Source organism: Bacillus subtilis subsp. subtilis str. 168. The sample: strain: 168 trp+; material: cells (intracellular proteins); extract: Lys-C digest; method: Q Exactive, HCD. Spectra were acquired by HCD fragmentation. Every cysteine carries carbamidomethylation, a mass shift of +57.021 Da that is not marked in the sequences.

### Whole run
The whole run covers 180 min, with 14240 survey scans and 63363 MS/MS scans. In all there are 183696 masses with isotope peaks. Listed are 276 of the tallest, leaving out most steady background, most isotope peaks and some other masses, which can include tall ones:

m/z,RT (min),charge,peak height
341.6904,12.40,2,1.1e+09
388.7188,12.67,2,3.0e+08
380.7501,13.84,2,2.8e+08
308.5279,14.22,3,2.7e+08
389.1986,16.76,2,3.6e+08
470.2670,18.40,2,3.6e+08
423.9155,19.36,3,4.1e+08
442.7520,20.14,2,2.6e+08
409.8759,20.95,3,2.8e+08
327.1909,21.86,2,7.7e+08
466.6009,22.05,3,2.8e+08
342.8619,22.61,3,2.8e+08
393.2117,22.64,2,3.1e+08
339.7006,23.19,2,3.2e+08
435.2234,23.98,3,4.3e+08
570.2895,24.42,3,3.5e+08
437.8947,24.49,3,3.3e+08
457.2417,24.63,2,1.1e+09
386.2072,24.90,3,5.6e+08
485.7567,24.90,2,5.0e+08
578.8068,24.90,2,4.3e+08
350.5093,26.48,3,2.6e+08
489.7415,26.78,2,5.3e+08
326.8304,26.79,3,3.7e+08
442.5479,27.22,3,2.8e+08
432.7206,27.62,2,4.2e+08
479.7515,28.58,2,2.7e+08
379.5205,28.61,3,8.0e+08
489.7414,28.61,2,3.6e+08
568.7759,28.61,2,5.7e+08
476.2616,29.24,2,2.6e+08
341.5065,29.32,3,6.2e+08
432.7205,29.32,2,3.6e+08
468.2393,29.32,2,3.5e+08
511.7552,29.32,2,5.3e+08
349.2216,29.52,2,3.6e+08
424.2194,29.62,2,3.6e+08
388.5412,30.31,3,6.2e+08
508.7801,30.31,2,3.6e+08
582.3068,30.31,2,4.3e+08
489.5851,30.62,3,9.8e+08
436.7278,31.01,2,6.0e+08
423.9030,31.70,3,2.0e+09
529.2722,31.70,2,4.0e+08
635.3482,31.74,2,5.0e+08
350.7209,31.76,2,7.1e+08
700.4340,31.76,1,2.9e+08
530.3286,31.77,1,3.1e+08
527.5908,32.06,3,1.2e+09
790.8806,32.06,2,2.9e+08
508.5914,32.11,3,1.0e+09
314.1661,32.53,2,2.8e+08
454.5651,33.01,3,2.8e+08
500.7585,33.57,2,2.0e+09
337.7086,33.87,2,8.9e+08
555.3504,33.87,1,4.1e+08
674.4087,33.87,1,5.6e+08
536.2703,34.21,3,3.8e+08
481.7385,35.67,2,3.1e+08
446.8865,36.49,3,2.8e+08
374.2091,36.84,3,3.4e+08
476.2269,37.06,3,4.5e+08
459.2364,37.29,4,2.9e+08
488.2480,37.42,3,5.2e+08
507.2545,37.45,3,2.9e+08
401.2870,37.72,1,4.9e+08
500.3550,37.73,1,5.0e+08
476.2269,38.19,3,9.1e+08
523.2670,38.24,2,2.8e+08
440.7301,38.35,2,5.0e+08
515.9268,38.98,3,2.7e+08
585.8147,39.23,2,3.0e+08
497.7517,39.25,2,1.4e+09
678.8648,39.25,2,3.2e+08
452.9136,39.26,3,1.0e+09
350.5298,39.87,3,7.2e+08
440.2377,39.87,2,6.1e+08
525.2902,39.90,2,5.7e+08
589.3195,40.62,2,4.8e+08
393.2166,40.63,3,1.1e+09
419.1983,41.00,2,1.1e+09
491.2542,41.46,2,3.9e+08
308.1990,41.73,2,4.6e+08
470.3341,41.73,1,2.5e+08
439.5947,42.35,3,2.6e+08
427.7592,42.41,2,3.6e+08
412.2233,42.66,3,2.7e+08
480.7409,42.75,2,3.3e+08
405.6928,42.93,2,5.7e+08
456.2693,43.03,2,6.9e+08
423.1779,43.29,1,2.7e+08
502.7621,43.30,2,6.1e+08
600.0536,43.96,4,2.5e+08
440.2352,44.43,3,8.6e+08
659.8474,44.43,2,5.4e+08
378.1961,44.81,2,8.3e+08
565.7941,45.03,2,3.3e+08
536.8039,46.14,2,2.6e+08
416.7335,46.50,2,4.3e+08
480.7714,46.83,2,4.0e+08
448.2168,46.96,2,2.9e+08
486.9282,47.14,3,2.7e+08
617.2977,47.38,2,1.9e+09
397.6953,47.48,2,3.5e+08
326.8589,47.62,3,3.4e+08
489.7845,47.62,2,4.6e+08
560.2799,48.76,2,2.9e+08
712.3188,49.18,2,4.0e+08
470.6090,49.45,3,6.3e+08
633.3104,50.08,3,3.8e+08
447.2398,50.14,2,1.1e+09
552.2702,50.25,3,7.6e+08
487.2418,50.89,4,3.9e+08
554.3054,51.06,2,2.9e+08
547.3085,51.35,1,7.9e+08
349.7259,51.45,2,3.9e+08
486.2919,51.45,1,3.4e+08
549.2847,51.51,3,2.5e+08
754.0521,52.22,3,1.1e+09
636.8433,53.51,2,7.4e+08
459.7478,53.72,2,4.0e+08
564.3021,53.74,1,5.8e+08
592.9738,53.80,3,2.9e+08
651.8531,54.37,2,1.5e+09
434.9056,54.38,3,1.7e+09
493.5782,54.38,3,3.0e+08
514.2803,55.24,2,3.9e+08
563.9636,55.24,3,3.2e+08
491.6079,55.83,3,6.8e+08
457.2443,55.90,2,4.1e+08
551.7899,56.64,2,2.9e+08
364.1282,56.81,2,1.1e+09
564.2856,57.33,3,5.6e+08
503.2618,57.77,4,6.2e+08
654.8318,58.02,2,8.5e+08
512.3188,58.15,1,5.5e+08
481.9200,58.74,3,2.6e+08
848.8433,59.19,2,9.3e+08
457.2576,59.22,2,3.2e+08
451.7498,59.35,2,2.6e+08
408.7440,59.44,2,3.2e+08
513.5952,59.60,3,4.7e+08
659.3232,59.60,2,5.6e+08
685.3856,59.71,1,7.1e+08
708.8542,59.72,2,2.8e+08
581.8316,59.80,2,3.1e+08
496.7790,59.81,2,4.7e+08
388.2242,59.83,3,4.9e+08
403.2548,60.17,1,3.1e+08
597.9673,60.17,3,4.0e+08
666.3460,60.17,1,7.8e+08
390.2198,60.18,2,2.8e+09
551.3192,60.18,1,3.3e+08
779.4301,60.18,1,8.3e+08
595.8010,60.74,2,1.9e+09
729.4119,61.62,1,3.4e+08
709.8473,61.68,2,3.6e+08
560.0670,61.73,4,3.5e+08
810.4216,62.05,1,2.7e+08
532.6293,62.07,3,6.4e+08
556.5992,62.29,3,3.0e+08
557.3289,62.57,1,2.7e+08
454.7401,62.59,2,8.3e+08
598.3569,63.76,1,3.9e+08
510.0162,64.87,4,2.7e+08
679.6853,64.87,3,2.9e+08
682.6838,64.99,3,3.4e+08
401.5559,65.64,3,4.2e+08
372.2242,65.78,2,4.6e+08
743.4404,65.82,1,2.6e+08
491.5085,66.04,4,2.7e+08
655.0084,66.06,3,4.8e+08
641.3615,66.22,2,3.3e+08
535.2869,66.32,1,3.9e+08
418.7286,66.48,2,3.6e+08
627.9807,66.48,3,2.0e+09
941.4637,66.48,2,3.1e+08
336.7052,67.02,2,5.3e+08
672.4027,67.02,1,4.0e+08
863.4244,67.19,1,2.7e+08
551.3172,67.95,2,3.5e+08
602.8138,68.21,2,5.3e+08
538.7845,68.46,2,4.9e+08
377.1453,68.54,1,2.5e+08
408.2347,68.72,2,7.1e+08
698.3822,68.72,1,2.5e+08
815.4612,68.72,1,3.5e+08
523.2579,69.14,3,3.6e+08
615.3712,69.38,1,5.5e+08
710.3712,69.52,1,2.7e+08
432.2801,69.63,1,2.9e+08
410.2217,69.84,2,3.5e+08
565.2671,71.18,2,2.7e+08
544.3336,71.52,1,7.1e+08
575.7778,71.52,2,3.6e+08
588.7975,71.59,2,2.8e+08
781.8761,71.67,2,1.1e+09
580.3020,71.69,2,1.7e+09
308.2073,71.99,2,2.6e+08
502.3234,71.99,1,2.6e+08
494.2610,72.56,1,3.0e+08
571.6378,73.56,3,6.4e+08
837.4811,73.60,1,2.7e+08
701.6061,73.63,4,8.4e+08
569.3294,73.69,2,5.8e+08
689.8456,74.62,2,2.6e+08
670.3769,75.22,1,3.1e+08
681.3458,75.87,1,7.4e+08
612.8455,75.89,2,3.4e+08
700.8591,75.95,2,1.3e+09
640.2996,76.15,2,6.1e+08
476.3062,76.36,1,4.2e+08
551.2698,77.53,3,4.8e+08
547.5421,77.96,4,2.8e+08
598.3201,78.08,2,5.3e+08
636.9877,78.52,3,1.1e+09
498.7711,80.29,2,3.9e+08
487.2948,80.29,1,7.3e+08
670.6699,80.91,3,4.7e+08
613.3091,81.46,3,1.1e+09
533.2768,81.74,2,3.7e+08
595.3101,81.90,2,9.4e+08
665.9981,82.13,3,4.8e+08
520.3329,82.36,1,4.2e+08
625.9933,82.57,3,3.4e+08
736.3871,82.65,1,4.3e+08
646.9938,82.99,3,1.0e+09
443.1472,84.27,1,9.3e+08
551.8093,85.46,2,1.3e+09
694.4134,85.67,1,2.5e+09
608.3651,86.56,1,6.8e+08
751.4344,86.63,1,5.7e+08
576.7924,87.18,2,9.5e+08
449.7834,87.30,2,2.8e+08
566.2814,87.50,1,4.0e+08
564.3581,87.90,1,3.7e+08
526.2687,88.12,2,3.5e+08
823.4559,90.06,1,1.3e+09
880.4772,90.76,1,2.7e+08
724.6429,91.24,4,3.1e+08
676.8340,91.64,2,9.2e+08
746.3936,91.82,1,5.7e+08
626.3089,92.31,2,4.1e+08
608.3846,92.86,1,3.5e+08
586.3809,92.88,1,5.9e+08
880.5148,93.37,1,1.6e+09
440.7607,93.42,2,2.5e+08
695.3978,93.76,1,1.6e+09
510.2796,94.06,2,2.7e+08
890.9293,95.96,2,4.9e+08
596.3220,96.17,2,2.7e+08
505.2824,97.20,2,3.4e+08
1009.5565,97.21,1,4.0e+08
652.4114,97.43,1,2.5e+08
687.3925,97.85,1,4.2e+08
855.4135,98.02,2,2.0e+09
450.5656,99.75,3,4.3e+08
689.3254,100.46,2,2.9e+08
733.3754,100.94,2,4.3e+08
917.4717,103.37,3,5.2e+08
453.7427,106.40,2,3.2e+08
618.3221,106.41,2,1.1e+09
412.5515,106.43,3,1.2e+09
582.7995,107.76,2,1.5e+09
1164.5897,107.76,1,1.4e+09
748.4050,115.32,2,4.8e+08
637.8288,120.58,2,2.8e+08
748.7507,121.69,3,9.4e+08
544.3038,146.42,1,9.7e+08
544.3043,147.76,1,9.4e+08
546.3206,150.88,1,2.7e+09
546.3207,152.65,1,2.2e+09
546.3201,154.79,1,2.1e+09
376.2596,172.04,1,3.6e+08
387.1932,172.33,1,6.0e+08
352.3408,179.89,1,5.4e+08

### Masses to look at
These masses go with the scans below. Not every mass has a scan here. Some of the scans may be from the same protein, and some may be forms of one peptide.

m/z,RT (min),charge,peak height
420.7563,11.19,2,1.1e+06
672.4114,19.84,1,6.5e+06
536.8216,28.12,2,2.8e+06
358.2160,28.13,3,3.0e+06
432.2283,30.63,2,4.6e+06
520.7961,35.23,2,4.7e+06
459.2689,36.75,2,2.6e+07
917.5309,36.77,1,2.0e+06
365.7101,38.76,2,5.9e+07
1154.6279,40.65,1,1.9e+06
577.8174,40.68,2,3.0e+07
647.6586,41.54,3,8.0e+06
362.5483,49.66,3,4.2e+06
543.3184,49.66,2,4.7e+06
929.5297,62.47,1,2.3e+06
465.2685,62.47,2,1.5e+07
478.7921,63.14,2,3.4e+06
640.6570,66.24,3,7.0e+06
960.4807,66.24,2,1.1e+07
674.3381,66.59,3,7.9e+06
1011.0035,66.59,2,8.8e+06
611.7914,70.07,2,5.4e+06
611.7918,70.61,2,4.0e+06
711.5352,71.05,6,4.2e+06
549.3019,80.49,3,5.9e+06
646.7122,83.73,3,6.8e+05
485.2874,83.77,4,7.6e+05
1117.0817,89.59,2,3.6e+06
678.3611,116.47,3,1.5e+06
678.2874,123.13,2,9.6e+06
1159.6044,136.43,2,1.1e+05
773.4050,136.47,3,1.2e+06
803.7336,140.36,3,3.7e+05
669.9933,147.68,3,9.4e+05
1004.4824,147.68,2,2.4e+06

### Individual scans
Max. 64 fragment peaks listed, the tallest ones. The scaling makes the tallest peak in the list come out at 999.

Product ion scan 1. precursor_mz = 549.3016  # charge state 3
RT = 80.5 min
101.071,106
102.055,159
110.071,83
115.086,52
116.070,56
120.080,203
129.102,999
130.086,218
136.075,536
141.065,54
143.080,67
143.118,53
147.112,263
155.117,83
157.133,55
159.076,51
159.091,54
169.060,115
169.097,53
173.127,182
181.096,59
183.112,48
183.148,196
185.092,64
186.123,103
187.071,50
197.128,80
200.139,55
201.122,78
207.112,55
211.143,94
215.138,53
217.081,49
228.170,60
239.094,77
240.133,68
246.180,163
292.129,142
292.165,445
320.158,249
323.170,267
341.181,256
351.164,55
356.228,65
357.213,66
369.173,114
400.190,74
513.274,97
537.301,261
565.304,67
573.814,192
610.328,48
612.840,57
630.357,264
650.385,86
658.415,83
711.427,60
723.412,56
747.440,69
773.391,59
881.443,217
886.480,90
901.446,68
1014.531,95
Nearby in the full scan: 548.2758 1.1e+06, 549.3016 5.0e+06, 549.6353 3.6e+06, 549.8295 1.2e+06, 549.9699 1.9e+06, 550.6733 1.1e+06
Peptide matches:
1. EGSIIERNPLYQVK, 0.99
Protein: Homoserine kinase (thrB, P04948)
Explained peaks: {"Q immonium": 101.071, "a1": 102.055, "y1-H2O": 129.102, "y1-NH3": 130.086, "Y immonium": 136.075, "y1": 147.112, "a2": 159.076, "b2-H2O": 169.060, "b2": 187.071, "y2-H2O": 228.170, "y2": 246.180, "y3-H2O": 356.228, "y3-NH3": 357.213, "b4-H2O": 369.173, "int ERN": 400.190, "int IERN": 513.274, "y4": 537.301, "y9-NH3^2": 565.304, "y9^2": 573.814, "y10^2": 630.357, "y5": 650.385, "y6": 747.440, "b8-H2O": 881.443}

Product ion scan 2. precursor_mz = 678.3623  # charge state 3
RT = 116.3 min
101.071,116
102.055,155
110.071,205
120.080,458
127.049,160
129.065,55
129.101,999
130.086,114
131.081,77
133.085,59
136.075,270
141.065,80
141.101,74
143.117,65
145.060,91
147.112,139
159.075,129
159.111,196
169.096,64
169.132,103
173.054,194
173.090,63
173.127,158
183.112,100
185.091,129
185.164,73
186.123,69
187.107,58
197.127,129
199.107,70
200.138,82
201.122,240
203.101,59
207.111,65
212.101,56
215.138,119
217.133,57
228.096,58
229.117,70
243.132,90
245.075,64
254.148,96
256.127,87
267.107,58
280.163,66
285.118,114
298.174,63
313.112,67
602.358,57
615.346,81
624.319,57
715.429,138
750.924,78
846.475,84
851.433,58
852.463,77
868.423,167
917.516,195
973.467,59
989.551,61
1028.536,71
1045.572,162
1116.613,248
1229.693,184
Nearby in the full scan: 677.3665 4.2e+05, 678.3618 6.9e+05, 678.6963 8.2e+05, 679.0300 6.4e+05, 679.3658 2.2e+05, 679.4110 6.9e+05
Peptide matches:
1. GDGTTTATVLAQAMIREGLK, 0.99
Protein: Chaperonin GroEL (groEL, P28598)
Explained peaks: {"Q immonium": 101.071, "E immonium": 102.055, "y1-H2O": 129.101, "y1-NH3": 130.086, "a2": 145.060, "y1": 147.112, "y3^2": 159.111, "b2": 173.054, "b4-H2O": 313.112, "y5": 602.358, "y11^2": 615.346, "y14^2": 750.924, "y7": 846.475, "y8": 917.516, "y9": 1045.572, "y10": 1116.613, "y11": 1229.693}

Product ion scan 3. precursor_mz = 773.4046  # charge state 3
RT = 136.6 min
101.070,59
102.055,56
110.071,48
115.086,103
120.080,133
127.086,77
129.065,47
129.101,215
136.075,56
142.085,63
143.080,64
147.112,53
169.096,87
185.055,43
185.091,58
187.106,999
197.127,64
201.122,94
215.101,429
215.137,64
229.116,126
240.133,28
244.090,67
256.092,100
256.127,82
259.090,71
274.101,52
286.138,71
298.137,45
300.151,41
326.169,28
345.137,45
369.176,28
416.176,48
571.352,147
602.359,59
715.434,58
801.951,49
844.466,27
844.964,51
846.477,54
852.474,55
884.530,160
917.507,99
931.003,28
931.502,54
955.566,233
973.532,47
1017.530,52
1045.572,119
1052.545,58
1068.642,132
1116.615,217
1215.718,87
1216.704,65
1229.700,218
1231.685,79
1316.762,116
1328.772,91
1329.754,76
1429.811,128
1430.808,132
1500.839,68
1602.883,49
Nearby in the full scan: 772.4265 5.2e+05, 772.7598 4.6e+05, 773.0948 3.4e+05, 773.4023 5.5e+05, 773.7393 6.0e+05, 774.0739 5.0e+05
Compared with scan 2, this peptide measures about 285.13 Da heavier. Recurring here: that scan's y1, y5, y7, y8, y9, y10 and y11.
Peptide matches:
1. DVAGDGTTTATVLAQAMIREGLK, 0.99
Protein: Chaperonin GroEL (groEL, P28598)
Explained peaks: {"Q immonium": 101.070, "E immonium": 102.055, "int AG": 129.065, "y1-H2O": 129.101, "y1": 147.112, "a2": 187.106, "int TV": 201.122, "b2": 215.101, "int AGD": 244.090, "int DGT-H2O": 256.092, "int DGT": 274.101, "b3": 286.138, "int EGL": 300.151, "y5": 602.359, "y6": 715.434, "y7": 846.477, "y8": 917.507, "y18^2": 931.003, "y18^2 M+1": 931.502, "y9": 1045.572, "y21^2": 1052.545, "y10": 1116.615, "y11": 1229.700, "y12": 1328.772, "y13": 1429.811, "y13 M+1": 1430.808, "y14": 1500.839}

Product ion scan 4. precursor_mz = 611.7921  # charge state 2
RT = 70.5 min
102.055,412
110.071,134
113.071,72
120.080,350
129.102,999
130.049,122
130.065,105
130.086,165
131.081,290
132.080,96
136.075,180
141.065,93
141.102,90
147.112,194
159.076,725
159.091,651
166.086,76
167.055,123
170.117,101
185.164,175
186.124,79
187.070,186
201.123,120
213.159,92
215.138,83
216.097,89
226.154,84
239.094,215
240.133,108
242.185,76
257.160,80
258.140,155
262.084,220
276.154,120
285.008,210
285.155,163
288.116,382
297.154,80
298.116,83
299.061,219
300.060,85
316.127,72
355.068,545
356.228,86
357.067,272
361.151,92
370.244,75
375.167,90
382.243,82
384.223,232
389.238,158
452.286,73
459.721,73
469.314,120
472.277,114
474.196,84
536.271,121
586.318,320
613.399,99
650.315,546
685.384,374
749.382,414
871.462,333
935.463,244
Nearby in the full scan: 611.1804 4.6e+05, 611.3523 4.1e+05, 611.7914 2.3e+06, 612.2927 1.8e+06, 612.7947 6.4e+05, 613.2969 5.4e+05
Peptide matches:
1. TGEWVNM(+15.99)IEK, 0.99
Protein: Chaperonin GroEL (groEL, P28598)
Explained peaks: {"E immonium": 102.055, "y1-H2O": 129.102, "y1-NH3": 130.086, "a2": 131.081, "b2-H2O": 141.065, "y1": 147.112, "b2": 159.076, "W immonium": 159.091, "y2": 276.154, "b3": 288.116, "int VNM(+15.99)": 361.151, "int NM(+15.99)I": 375.167, "y3": 389.238, "y7-NH3^2": 459.721, "y4-CH4SO": 472.277, "b4": 474.196, "y4": 536.271, "y5-CH4SO": 586.318, "y5": 650.315, "y6-CH4SO": 685.384, "y6": 749.382, "y7-CH4SO": 871.462, "y7": 935.463}

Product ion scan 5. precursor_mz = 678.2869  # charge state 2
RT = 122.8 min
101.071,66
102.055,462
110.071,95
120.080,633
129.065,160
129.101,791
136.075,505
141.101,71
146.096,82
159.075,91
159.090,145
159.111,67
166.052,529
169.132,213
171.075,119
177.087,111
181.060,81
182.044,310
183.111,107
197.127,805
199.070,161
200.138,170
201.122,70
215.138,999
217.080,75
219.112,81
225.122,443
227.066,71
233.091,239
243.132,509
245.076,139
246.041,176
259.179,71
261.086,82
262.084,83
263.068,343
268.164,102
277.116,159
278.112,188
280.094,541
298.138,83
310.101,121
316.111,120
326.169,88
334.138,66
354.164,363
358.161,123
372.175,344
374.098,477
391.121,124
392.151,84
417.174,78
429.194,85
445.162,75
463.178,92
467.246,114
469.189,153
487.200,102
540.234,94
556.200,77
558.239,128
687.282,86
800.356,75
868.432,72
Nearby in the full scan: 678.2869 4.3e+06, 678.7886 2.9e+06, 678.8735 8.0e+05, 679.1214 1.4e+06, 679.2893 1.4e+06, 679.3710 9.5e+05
Peptide matches:
1. EIELEDAFENM(+15.99), 0.99
Protein: Chaperonin GroEL (groEL, P28598)
Explained peaks: {"a1": 102.055, "F immonium": 120.080, "y1": 166.052, "a2": 215.138, "int ED-CO": 217.080, "int AF": 219.112, "b2-H2O": 225.122, "int ED-H2O": 227.066, "b2": 243.132, "int ED": 245.076, "y2-H2O": 262.084, "y2-NH3": 263.068, "int FE": 277.116, "y2": 280.094, "int EDA": 316.111, "int DAF": 334.138, "b3-H2O": 354.164, "int LED": 358.161, "b3": 372.175, "y3-H2O": 391.121, "int LEDA": 429.194, "int EDAF": 463.178, "b4-H2O": 467.246, "int ELED": 487.200, "y4": 556.200, "b7": 800.356}

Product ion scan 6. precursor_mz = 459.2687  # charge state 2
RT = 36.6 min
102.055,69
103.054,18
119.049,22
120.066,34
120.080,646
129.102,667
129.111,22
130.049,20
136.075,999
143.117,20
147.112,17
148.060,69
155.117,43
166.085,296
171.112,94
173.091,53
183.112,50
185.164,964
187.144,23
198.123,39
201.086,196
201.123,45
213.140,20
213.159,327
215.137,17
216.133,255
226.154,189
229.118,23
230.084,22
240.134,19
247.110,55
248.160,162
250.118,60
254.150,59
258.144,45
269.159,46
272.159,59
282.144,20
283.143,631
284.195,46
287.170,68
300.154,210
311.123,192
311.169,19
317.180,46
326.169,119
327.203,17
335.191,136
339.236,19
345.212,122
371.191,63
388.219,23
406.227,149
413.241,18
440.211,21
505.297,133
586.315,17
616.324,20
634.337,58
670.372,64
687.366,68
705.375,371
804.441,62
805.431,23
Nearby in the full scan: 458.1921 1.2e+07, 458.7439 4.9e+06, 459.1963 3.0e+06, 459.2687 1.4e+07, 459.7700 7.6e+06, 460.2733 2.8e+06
Peptide matches:
1. LVAEVASKT, 0.99
Protein: Chaperonin GroEL (groEL, P28598)
Explained peaks: {"y1-H2O": 102.055, "y1": 120.066, "a2": 185.164, "b2": 213.159, "int VAS-H2O": 240.134, "y2": 248.160, "int VAS": 258.144, "int ASK-H2O": 269.159, "int VAE-H2O": 282.144, "b3": 284.195, "int ASK": 287.170, "int VAE": 300.154, "y3-H2O": 317.180, "y3": 335.191, "int AEVA": 371.191, "y4-H2O": 388.219, "y4": 406.227, "b4": 413.241, "y5": 505.297, "y6-H2O": 616.324, "y6": 634.337, "b7": 670.372, "y7-H2O": 687.366, "y7": 705.375, "y8": 804.441}

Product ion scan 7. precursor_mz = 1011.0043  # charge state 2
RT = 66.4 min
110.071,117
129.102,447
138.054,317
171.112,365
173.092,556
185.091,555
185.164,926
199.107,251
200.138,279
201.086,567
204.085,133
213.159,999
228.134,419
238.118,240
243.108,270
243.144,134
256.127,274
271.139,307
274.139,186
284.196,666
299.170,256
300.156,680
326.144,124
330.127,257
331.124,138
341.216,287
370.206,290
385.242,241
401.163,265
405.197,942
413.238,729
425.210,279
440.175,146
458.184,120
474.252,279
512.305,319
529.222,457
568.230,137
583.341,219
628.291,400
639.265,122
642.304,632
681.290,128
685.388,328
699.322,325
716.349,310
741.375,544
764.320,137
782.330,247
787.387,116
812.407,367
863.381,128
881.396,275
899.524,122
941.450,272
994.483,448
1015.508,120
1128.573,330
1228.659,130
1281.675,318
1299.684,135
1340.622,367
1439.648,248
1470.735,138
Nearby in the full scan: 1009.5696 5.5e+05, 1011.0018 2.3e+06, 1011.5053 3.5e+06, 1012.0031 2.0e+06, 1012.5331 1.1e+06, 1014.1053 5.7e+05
Relative to scan 6, this peptide measures about 1103.47 Da heavier. Shared peaks include scan 6's b2, b3 and b4.
Peptide matches:
1. LVAEVASKTNDVAGDGTTTAT, 0.90
Protein: Chaperonin GroEL (groEL, P28598)
Explained peaks: {"y2-H2O": 173.092, "a2": 185.164, "b2": 213.159, "int VAG": 228.134, "y3-H2O": 274.139, "b3": 284.196, "int VAE": 300.156, "int TND": 331.124, "a4": 385.242, "b4": 413.238, "b5": 512.305, "b6": 583.341, "b15": 1470.735}

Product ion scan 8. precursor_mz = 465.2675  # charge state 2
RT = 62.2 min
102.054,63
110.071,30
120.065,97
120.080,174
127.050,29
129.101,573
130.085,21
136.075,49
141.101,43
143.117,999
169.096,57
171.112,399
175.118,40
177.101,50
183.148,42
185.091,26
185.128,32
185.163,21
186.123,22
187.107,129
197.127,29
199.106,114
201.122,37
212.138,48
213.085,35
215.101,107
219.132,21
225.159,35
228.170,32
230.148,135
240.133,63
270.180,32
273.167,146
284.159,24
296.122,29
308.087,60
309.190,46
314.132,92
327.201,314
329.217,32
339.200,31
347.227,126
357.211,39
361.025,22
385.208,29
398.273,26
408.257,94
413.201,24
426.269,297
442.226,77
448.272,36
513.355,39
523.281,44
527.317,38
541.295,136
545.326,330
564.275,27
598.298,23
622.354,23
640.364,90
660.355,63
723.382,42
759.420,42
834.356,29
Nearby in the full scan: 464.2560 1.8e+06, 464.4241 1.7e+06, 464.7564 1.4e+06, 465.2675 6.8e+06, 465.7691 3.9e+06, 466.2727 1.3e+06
Peptide matches:
1. GIVDPTKVT, 0.99
Protein: Chaperonin GroEL (groEL, P28598)
Explained peaks: {"y1-H2O": 102.054, "y1": 120.065, "a2": 143.117, "b2": 171.112, "int DP-CO": 185.091, "int VD-CO": 187.107, "int PT": 199.106, "y2-H2O": 201.122, "int TK-H2O": 212.138, "int DP": 213.085, "int VD": 215.101, "y2": 219.132, "int KV": 228.170, "int TK": 230.148, "b3": 270.180, "y5^2": 273.167, "int DPT-H2O": 296.122, "int PTK-H2O": 309.190, "int DPT": 314.132, "int PTK": 327.201, "y3-H2O": 329.217, "y3": 347.227, "a4": 357.211, "b4": 385.208, "int VDPT": 413.201, "int PTKV": 426.269, "int DPTK": 442.226, "y4": 448.272, "y5-H2O": 527.317, "y5": 545.326, "y6": 660.355, "y7": 759.420}

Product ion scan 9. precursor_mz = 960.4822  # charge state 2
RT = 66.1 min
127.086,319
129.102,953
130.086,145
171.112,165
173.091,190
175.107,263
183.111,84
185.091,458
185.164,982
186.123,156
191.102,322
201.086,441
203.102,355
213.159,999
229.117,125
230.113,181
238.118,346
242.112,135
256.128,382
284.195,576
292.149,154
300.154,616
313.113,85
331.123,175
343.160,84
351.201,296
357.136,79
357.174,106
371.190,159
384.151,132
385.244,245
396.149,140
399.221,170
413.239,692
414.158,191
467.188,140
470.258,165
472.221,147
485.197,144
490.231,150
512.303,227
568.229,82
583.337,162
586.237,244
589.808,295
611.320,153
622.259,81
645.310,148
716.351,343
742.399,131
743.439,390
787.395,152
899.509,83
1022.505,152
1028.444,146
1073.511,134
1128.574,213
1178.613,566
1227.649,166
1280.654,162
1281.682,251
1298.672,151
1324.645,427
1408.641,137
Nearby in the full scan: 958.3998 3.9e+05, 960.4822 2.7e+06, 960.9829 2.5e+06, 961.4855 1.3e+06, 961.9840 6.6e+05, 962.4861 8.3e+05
Compared with scan 7, the neutral mass is about 101.04 Da lighter. Shared peaks include that scan's b2, b3, b4, b5 and b6.
Peptide matches:
1. LVAEVASKTNDVAGDGTTTA, 0.99
Protein: Chaperonin GroEL (groEL, P28598)
Explained peaks: {"y2-H2O": 173.091, "a2": 185.164, "y2": 191.102, "b2": 213.159, "b3": 284.195, "y3": 292.149, "int VAE": 300.154, "int TND-H2O": 313.113, "int TND": 331.123, "int DVAG": 343.160, "int AEVA": 371.190, "a4": 385.244, "int VAEV": 399.221, "b4": 413.239, "b5": 512.303, "b6": 583.337, "y7": 622.259, "b9": 899.509, "b11": 1128.574, "b12": 1227.649, "b13-H2O": 1280.654, "b13-NH3": 1281.682, "b13": 1298.672, "y15": 1408.641}

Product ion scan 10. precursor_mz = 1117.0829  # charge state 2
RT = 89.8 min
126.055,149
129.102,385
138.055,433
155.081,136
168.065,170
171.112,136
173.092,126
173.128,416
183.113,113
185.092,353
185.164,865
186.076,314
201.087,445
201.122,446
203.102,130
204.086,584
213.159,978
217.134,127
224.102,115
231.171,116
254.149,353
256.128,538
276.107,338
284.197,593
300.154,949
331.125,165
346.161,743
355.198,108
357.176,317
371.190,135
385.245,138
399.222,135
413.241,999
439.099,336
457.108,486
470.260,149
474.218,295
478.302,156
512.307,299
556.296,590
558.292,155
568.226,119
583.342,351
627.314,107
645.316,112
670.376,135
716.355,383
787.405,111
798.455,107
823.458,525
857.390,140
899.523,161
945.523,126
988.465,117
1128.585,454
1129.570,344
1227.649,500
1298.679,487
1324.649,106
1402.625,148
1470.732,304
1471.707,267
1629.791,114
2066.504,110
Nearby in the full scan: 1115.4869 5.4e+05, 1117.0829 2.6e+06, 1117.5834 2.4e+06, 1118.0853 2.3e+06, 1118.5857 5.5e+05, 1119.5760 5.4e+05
Compared with scan 7, the neutral mass is about 212.16 Da heavier. Recurring here: scan 7's b2, b3, b4, b5, b6 and b15.
Peptide matches:
1. LVAEVASKTNDVAGDGTTTATVL, 0.99
Protein: Chaperonin GroEL (groEL, P28598)
Explained peaks: {"a2": 185.164, "b2": 213.159, "y2": 231.171, "b3": 284.197, "int VAE": 300.154, "int TND": 331.125, "int AEVA": 371.190, "y4-H2O": 385.245, "int VAEV": 399.222, "b4": 413.241, "b5": 512.307, "b11-NH3^2": 556.296, "b6": 583.342, "b7": 670.376, "b9": 899.523, "b11": 1128.585, "b12": 1227.649, "b13": 1298.679, "b15": 1470.732}

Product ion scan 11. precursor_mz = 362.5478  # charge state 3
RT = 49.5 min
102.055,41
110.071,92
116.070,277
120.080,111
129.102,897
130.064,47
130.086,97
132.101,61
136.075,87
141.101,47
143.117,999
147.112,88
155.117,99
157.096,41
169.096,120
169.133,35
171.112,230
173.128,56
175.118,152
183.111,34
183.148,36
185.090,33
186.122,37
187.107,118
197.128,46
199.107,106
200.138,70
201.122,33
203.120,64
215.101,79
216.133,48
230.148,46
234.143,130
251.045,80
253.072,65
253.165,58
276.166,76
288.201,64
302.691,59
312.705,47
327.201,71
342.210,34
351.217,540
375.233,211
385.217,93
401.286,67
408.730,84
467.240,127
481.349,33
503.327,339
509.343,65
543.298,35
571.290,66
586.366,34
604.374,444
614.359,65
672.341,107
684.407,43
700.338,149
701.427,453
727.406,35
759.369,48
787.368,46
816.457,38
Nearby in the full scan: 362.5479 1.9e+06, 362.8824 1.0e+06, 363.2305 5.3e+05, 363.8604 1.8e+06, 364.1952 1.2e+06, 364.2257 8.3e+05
Against scan 8, the neutral mass is about 156.10 Da heavier. The peaks in common include scan 8's b2. Moved by the same mass: that scan's y1 to 276.166 (y2 here), y2 to 375.233 (y3 here), y3 to 503.327 (y4 here), y4 to 604.374 (y5 here), y5 to 701.427 (y6 here).
Peptide matches:
1. GIVDPTKVTR, 0.99
Protein: Chaperonin GroEL (groEL, P28598)
Explained peaks: {"a2": 143.117, "b2": 171.112, "int VT-CO": 173.128, "y1": 175.118, "int VT-H2O": 183.111, "int VD-CO": 187.107, "int PT": 199.107, "int VT": 201.122, "int VD": 215.101, "int TK": 230.148, "y2": 276.166, "y5^2": 302.691, "int PTK": 327.201, "y6-H2O^2": 342.210, "y6^2": 351.217, "y3": 375.233, "y7^2": 408.730, "y4": 503.327, "y5-H2O": 586.366, "y5": 604.374, "y6": 701.427, "y7": 816.457}

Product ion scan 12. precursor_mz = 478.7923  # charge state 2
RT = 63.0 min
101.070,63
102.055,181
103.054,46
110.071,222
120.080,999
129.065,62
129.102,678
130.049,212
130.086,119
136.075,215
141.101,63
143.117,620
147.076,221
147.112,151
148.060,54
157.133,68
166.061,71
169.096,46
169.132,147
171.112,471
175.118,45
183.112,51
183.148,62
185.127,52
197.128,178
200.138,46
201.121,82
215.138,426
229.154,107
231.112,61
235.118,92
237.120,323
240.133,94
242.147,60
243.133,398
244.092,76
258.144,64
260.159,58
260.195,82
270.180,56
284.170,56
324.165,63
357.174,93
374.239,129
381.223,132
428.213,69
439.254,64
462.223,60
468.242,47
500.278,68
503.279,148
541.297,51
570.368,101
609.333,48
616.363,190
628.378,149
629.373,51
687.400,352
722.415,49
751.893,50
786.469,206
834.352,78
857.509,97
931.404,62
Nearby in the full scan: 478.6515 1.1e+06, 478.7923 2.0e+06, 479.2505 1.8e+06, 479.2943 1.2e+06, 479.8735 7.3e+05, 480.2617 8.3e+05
Peptide matches:
1. VAVAIENLK, 0.99
Protein: Chaperonin GroEL (groEL, P28598)
Explained peaks: {"E immonium": 102.055, "y1-H2O": 129.102, "y1-NH3": 130.086, "a2": 143.117, "y1": 147.112, "b2": 171.112, "int AVA": 242.147, "y2": 260.195, "b3": 270.180, "int IEN": 357.174, "y3": 374.239, "int AIEN": 428.213, "y4": 503.279, "y5": 616.363, "y6": 687.400, "y7": 786.469, "y8": 857.509}

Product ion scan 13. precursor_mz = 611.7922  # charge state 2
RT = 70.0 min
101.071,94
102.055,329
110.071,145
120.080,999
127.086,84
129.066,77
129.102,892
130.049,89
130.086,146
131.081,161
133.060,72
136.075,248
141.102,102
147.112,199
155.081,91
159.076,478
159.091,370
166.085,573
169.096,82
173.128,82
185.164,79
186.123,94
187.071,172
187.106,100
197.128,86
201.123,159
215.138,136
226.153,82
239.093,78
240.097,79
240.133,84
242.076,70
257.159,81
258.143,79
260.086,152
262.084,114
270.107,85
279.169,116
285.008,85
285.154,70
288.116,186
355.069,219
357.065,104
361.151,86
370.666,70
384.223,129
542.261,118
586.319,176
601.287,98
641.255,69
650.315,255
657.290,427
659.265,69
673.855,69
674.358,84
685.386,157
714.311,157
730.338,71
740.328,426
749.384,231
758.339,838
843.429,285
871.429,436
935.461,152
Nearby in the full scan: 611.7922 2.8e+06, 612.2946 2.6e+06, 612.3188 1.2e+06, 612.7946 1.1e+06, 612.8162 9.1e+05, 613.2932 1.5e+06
The same precursor as scan 4. Shared peaks include that scan's b2, b3, y1, y5, y6 and y7.
Peptide matches:
1. TGEWVNM(+15.99)IEK, 0.99
Protein: Chaperonin GroEL (groEL, P28598)
Explained peaks: {"E immonium": 102.055, "y1-H2O": 129.102, "y1-NH3": 130.086, "a2": 131.081, "y1": 147.112, "b2": 159.076, "W immonium": 159.091, "y2-H2O": 258.143, "b3-H2O": 270.107, "b3": 288.116, "y5-CH4SO": 586.319, "y5": 650.315, "y6-CH4SO": 685.386, "y6": 749.384, "y7": 935.461}

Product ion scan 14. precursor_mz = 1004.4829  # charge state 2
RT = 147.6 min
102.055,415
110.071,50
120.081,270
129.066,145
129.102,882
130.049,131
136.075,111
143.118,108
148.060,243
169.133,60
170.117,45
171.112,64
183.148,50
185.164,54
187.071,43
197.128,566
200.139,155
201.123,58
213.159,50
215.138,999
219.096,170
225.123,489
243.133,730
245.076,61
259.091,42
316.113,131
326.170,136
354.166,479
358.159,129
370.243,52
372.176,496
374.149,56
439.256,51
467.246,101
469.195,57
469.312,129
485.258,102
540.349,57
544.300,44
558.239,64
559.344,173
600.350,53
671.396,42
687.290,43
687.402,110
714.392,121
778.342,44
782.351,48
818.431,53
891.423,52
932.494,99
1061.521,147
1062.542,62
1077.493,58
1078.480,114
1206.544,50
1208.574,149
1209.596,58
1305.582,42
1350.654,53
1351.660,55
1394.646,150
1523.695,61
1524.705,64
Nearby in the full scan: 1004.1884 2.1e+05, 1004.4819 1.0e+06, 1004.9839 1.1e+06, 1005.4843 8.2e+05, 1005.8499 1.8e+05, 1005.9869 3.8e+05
Against scan 5, this peptide measures about 652.39 Da heavier. Shared peaks include scan 5's b2 and b3. Moved by the same mass: scan 5's y1 to 818.431 (y8 here), y2 to 932.494 (y9 here).
Peptide matches:
1. EIELEDAFENMGAKLVAE, 0.99
Protein: Chaperonin GroEL (groEL, P28598)
Explained peaks: {"a1": 102.055, "F immonium": 120.081, "int GA": 129.066, "y1-H2O": 130.049, "int VA-CO": 143.118, "y1": 148.060, "int VA": 171.112, "int LV-CO": 185.164, "int DA": 187.071, "int AK": 200.139, "int LV": 213.159, "a2": 215.138, "y2": 219.096, "b2-H2O": 225.123, "b2": 243.133, "int ED": 245.076, "int EDA": 316.113, "b3-H2O": 354.166, "int LED": 358.159, "int GAKL": 370.243, "b3": 372.176, "int NMGA": 374.149, "b4-H2O": 467.246, "b4": 485.258, "y5": 559.344, "y7": 687.402, "b7-H2O": 782.351, "y8": 818.431, "y9": 932.494, "y10": 1061.521, "y13": 1394.646, "y14": 1523.695, "y14 M+1": 1524.705}

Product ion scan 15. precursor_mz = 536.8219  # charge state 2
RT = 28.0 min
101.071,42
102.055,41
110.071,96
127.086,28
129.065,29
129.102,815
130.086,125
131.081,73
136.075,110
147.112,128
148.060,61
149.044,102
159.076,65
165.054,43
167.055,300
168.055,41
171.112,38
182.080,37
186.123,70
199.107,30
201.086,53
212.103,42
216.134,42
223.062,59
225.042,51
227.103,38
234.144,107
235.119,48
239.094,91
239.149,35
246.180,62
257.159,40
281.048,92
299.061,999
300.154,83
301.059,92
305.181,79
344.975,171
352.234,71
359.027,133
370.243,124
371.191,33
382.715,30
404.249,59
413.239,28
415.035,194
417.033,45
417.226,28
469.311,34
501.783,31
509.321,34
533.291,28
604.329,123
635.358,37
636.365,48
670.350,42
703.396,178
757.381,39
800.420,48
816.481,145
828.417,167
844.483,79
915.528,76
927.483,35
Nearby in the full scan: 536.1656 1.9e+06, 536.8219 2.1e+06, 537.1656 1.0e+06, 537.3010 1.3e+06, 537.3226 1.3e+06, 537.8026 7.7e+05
Peptide matches:
1. GAKLVAEVASK, 0.99
Protein: Chaperonin GroEL (groEL, P28598)
Explained peaks: {"a2": 101.071, "E immonium": 102.055, "b2": 129.065, "y1-H2O": 129.102, "y1-NH3": 130.086, "y1": 147.112, "y2-H2O": 216.134, "y2": 234.144, "b3-H2O": 239.149, "b3": 257.159, "int VAE": 300.154, "y3": 305.181, "b4-H2O": 352.234, "b4": 370.243, "int AEVA": 371.191, "y4": 404.249, "int LVAE": 413.239, "b5": 469.311, "y5": 533.291, "y6": 604.329, "y7": 703.396, "y8": 816.481}

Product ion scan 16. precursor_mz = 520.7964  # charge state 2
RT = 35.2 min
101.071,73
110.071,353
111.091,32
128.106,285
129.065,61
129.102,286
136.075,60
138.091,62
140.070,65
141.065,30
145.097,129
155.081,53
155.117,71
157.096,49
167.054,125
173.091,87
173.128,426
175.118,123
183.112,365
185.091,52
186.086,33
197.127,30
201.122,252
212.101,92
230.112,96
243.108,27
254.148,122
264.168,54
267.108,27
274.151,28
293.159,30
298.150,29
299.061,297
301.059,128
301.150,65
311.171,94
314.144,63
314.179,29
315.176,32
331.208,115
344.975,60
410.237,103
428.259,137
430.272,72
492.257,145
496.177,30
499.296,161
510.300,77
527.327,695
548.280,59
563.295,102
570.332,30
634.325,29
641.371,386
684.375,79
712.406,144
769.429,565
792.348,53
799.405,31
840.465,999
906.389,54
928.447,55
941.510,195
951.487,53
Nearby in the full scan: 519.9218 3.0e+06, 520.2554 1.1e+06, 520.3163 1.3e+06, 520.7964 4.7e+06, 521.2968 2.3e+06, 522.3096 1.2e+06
Peptide matches:
1. VTAGANPVGVR, 0.99
Protein: Chaperonin GroEL (groEL, P28598)
Explained peaks: {"int AG-CO": 101.071, "int AG": 129.065, "int VG-CO": 129.102, "int TA-CO": 145.097, "int TA-H2O": 155.081, "int VG": 157.096, "int TA": 173.091, "a2": 173.128, "y1": 175.118, "b2-H2O": 183.112, "int AN": 186.086, "int PV": 197.127, "b2": 201.122, "int NP": 212.101, "int TAG": 230.112, "int GAN": 243.108, "b3-H2O": 254.148, "y5^2": 264.168, "int TAGA": 301.150, "b4-H2O": 311.171, "int AGAN": 314.144, "y3-NH3": 314.179, "y3": 331.208, "y4": 430.272, "y5-NH3": 510.300, "y5": 527.327, "y6": 641.371, "y7": 712.406, "y8": 769.429, "y9": 840.465, "y10": 941.510}

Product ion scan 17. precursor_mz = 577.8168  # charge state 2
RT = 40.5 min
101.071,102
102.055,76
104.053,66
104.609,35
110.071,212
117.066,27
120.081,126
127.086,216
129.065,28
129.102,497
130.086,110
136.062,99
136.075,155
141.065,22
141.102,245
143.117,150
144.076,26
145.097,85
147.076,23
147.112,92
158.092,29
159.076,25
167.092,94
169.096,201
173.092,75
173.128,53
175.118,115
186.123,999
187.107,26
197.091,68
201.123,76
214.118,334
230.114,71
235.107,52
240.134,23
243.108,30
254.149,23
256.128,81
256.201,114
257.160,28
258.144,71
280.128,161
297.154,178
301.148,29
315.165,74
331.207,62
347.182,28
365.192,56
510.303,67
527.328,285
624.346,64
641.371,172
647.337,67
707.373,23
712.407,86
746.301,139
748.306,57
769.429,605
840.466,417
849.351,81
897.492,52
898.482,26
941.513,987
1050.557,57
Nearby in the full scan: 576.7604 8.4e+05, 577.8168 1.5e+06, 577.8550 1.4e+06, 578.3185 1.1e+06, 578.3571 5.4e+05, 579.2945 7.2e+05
Compared with scan 16, the neutral mass is about 114.04 Da heavier. Shared peaks include that scan's y1, y3, y5, y6, y7, y8, y9 and y10. Shifted by that mass: scan 16's b2 to 315.165 (b3 here).
Peptide matches:
1. NVTAGANPVGVR, 0.99
Protein: Chaperonin GroEL (groEL, P28598)
Explained peaks: {"int AG-CO": 101.071, "int AG": 129.065, "int TA-CO": 145.097, "y1-NH3": 158.092, "int TA": 173.092, "int VT-CO": 173.128, "y1": 175.118, "a2": 186.123, "b2-NH3": 197.091, "int VT": 201.123, "b2": 214.118, "int TAG": 230.114, "int GAN": 243.108, "int PVG": 254.149, "y2-NH3": 257.160, "b3-H2O": 297.154, "int TAGA": 301.148, "b3": 315.165, "y3": 331.207, "y5-NH3": 510.303, "y5": 527.328, "y6-NH3": 624.346, "y6": 641.371, "y7": 712.407, "y8": 769.429, "y9": 840.466, "y10": 941.513}

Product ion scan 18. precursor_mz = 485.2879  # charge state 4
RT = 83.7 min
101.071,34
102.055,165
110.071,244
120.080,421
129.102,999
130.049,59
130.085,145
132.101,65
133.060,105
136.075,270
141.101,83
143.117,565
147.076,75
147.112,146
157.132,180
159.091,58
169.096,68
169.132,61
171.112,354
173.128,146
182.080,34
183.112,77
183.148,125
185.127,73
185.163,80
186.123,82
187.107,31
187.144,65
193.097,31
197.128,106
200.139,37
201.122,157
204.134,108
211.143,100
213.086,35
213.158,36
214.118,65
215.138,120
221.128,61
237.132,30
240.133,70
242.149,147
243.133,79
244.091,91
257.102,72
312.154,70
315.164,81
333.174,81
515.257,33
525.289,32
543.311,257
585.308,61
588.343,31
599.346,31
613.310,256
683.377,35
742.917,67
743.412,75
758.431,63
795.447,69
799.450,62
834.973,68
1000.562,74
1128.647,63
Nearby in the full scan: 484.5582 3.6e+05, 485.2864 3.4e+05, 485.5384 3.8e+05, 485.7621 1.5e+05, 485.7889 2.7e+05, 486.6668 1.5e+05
Peptide matches:
1. VAVAIENLKEISKPIEGK, 0.99
Protein: Chaperonin GroEL (groEL, P28598)
Explained peaks: {"E immonium": 102.055, "y1-H2O": 129.102, "y1-NH3": 130.085, "a2": 143.117, "y1": 147.112, "b2": 171.112, "y2-H2O": 186.123, "y2-NH3": 187.107, "y2": 204.134, "int AVA": 242.149, "y3-H2O": 315.164, "y3": 333.174, "y5": 543.311, "y13^2": 742.917, "y13^2 M+1": 743.412, "y7": 758.431, "y14^2": 799.450, "y15^2": 834.973, "y9": 1000.562, "y10": 1128.647}

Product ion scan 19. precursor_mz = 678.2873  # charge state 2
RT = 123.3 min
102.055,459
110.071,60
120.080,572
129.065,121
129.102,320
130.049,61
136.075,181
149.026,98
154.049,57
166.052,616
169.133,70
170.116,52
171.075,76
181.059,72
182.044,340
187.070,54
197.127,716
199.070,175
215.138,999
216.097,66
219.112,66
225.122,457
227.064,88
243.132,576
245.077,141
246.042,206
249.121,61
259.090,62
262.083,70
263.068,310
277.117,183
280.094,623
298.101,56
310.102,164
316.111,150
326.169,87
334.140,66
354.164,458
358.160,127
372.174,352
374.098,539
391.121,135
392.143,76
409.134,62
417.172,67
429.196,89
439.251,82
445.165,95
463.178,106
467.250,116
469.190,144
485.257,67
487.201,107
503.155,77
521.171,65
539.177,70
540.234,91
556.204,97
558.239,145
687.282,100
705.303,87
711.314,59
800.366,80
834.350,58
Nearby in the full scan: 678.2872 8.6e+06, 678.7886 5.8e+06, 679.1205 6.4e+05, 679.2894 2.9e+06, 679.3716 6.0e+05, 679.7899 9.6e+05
Same precursor as scan 5. Recurring here: scan 5's b2, b3, b7, y1, y2 and y4.
Peptide matches:
1. EIELEDAFENM(+15.99), 0.99
Protein: Chaperonin GroEL (groEL, P28598)
Explained peaks: {"a1": 102.055, "F immonium": 120.080, "y1": 166.052, "int DA": 187.070, "a2": 215.138, "y2-CH4SO": 216.097, "int AF": 219.112, "b2-H2O": 225.122, "int ED-H2O": 227.064, "b2": 243.132, "int ED": 245.077, "int FE-CO": 249.121, "y2-H2O": 262.083, "y2-NH3": 263.068, "int FE": 277.117, "y2": 280.094, "int EDA-H2O": 298.101, "int EDA": 316.111, "int DAF": 334.140, "b3-H2O": 354.164, "int LED": 358.160, "b3": 372.174, "y3": 409.134, "int LEDA": 429.196, "int EDAF": 463.178, "b4-H2O": 467.250, "b4": 485.257, "int ELED": 487.201, "y4-NH3": 539.177, "y4": 556.204, "b6-H2O": 711.314, "b7": 800.366}

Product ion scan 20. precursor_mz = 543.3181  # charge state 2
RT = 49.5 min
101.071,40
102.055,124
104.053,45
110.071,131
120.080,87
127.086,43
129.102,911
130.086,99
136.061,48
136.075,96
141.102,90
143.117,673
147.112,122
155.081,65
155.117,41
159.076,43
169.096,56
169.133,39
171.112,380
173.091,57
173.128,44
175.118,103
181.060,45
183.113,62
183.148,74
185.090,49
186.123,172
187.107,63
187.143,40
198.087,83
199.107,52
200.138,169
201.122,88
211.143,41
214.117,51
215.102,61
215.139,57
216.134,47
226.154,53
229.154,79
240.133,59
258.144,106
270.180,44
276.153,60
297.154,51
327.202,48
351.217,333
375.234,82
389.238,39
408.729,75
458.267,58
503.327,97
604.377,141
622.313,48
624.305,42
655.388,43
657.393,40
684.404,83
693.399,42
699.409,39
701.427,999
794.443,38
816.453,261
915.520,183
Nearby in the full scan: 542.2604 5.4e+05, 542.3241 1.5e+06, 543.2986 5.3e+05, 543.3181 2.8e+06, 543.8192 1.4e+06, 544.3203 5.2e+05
The same neutral mass as scan 11, in a different charge state and at about the same time. The peaks in common include that scan's y1, y3, y4, y5, y6, y6^2, y7 and y7^2.
Peptide matches:
1. GIVDPTKVTR, 0.99
Protein: Chaperonin GroEL (groEL, P28598)
Explained peaks: {"a2": 143.117, "b2": 171.112, "int VT-CO": 173.128, "y1": 175.118, "int VT-H2O": 183.113, "int VD-CO": 187.107, "int PT": 199.107, "int VT": 201.122, "int VD": 215.102, "b3": 270.180, "int PTK": 327.202, "y6^2": 351.217, "y3": 375.234, "y7^2": 408.729, "y8^2": 458.267, "y4": 503.327, "y5": 604.377, "y6-NH3": 684.404, "y6": 701.427, "y7": 816.453, "y8": 915.520}

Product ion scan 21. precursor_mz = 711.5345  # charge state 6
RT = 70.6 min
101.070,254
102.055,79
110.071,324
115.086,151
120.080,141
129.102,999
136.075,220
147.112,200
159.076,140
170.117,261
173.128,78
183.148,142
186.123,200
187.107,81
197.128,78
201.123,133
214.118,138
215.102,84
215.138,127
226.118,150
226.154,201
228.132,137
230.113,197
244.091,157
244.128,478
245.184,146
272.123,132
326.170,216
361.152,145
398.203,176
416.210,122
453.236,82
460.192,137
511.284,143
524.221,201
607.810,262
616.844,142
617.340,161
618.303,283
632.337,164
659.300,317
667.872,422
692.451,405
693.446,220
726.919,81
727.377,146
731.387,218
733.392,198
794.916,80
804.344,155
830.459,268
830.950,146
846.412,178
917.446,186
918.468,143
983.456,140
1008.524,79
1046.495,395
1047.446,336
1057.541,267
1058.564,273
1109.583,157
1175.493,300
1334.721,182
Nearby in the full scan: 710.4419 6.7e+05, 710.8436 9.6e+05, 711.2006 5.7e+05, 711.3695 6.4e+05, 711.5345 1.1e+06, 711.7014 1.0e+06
Peptide matches:
1. KSDSVESLAELLLDSLEEGDYEEALDILGSIKANIEDLK, 0.60
Protein: Uncharacterized protein (J5227_02845, A0A8I1WAL7), if the peptide is right
Explained peaks: {"E immonium": 102.055, "y1-H2O": 129.102, "Y immonium": 136.075, "y1": 147.112, "y4-NH3^2": 244.128, "y5": 617.340, "y6": 731.387, "b8": 846.412, "b9": 917.446, "b10": 1046.495, "y19-H2O^2": 1058.564}

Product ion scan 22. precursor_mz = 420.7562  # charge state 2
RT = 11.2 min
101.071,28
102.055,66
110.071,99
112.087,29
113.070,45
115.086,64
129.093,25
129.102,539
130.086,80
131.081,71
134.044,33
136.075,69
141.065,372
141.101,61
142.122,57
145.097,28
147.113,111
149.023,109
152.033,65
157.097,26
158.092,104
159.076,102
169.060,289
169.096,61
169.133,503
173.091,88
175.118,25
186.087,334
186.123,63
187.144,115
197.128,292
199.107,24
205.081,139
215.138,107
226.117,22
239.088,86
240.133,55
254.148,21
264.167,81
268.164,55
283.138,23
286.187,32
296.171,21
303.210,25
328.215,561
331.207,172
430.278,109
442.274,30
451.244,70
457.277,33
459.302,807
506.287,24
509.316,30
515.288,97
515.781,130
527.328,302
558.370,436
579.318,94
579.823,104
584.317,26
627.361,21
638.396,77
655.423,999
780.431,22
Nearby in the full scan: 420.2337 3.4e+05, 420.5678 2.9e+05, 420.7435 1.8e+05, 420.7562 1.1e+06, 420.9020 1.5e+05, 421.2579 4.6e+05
Peptide matches:
1. ANPVGVRK, 0.99
Protein: Chaperonin GroEL (groEL, P28598)
Explained peaks: {"R-NH3 immonium": 112.087, "y1-H2O": 129.102, "y1-NH3": 130.086, "y1": 147.113, "int VG": 157.097, "a2": 158.092, "b2-NH3": 169.060, "int PV-CO": 169.133, "b2": 186.087, "int PV": 197.128, "int PVG": 254.148, "b3": 283.138, "y2-NH3": 286.187, "y2": 303.210, "y6^2": 328.215, "y4-NH3": 442.274, "y4": 459.302, "int PVGVR": 509.316, "y5": 558.370, "y6-NH3": 638.396, "y6": 655.423}

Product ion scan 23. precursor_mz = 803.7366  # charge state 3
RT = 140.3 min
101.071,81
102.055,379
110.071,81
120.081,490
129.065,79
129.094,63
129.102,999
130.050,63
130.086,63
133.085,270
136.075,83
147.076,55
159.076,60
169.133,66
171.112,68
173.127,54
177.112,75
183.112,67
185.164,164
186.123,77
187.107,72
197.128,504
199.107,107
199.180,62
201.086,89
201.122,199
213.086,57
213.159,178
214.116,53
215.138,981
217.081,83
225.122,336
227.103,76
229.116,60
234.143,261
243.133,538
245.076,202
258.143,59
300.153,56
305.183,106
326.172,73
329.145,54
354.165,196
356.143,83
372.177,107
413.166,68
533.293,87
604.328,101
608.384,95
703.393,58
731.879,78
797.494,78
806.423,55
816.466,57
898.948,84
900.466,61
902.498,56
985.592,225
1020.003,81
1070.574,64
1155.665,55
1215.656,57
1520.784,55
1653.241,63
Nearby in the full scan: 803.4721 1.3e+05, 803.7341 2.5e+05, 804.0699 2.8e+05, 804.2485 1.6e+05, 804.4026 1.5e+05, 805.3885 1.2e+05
Compared with scan 15, the neutral mass is about 1336.56 Da heavier. Recurring here: that scan's y2, y3, y5, y6, y7 and y8.
Peptide matches:
1. EIELEDAFENM(+15.99)GAKLVAEVASK, 0.90
Protein: Chaperonin GroEL (groEL, P28598)
Explained peaks: {"int GA-CO": 101.071, "a1": 102.055, "F immonium": 120.081, "int GA": 129.065, "y1-H2O": 129.102, "y1-NH3": 130.086, "int AS": 159.076, "int VA": 171.112, "int LV-CO": 185.164, "int AE": 201.086, "int EV-CO": 201.122, "int LV": 213.159, "a2": 215.138, "int ED-CO": 217.081, "b2-H2O": 225.122, "int EV": 229.116, "y2": 234.143, "b2": 243.133, "int ED": 245.076, "y5-H2O^2": 258.143, "int VAE": 300.153, "y3": 305.183, "b3-H2O": 354.165, "b3": 372.177, "y5": 533.293, "y6": 604.328, "y7": 703.393, "y14^2": 731.879, "y8": 816.466, "y12-CH4SO": 1155.665}

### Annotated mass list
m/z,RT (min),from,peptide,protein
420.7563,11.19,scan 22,ANPVGVRK,groEL
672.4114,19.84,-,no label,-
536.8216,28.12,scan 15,GAKLVAEVASK,groEL
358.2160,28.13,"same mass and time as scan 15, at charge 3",GAKLVAEVASK,groEL
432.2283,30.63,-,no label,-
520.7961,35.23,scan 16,VTAGANPVGVR,groEL
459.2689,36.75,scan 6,LVAEVASKT,groEL
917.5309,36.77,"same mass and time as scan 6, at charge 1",LVAEVASKT,groEL
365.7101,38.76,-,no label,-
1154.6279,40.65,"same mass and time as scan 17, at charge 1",NVTAGANPVGVR,groEL
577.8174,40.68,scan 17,NVTAGANPVGVR,groEL
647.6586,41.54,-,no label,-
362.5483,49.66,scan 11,GIVDPTKVTR,groEL
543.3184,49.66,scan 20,GIVDPTKVTR,groEL
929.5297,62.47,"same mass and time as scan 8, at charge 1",GIVDPTKVT,groEL
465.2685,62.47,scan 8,GIVDPTKVT,groEL
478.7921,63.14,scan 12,VAVAIENLK,groEL
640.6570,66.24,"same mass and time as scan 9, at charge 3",LVAEVASKTNDVAGDGTTTA,groEL
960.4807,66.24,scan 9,LVAEVASKTNDVAGDGTTTA,groEL
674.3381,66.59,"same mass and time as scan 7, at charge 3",LVAEVASKTNDVAGDGTTTAT,groEL
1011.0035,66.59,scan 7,LVAEVASKTNDVAGDGTTTAT,groEL
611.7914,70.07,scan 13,TGEWVNM(+15.99)IEK,groEL
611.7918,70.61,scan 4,TGEWVNM(+15.99)IEK,groEL
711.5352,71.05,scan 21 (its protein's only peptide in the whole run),KSDSVESLAELLLDSLEEGDYEEALDILGSIKANIEDLK (uncertain),"Uncharacterized protein (A0A8I1WAL7), if the peptide is right (rests on one peptide)"
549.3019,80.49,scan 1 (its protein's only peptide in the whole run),EGSIIERNPLYQVK,thrB (rests on one peptide)
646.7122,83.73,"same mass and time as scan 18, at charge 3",VAVAIENLKEISKPIEGK,groEL
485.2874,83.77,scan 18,VAVAIENLKEISKPIEGK,groEL
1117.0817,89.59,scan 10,LVAEVASKTNDVAGDGTTTATVL,groEL
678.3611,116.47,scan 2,GDGTTTATVLAQAMIREGLK,groEL
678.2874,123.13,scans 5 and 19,EIELEDAFENM(+15.99),groEL
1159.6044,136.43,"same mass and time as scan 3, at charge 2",DVAGDGTTTATVLAQAMIREGLK,groEL
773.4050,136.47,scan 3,DVAGDGTTTATVLAQAMIREGLK,groEL
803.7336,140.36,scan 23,EIELEDAFENM(+15.99)GAKLVAEVASK,groEL
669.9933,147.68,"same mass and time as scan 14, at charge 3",EIELEDAFENMGAKLVAE,groEL
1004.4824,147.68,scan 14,EIELEDAFENMGAKLVAE,groEL

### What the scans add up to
- Scans 2, 3, 4, 5, 6, 7, 8, 9, 10, 11, 12, 13, 14, 15, 16, 17, 18, 19, 20, 22 and 23: 18 peptides of Chaperonin GroEL (groEL, P28598). These scans cover residues 58-117, 123-140 and 479-498 of its 544 residues.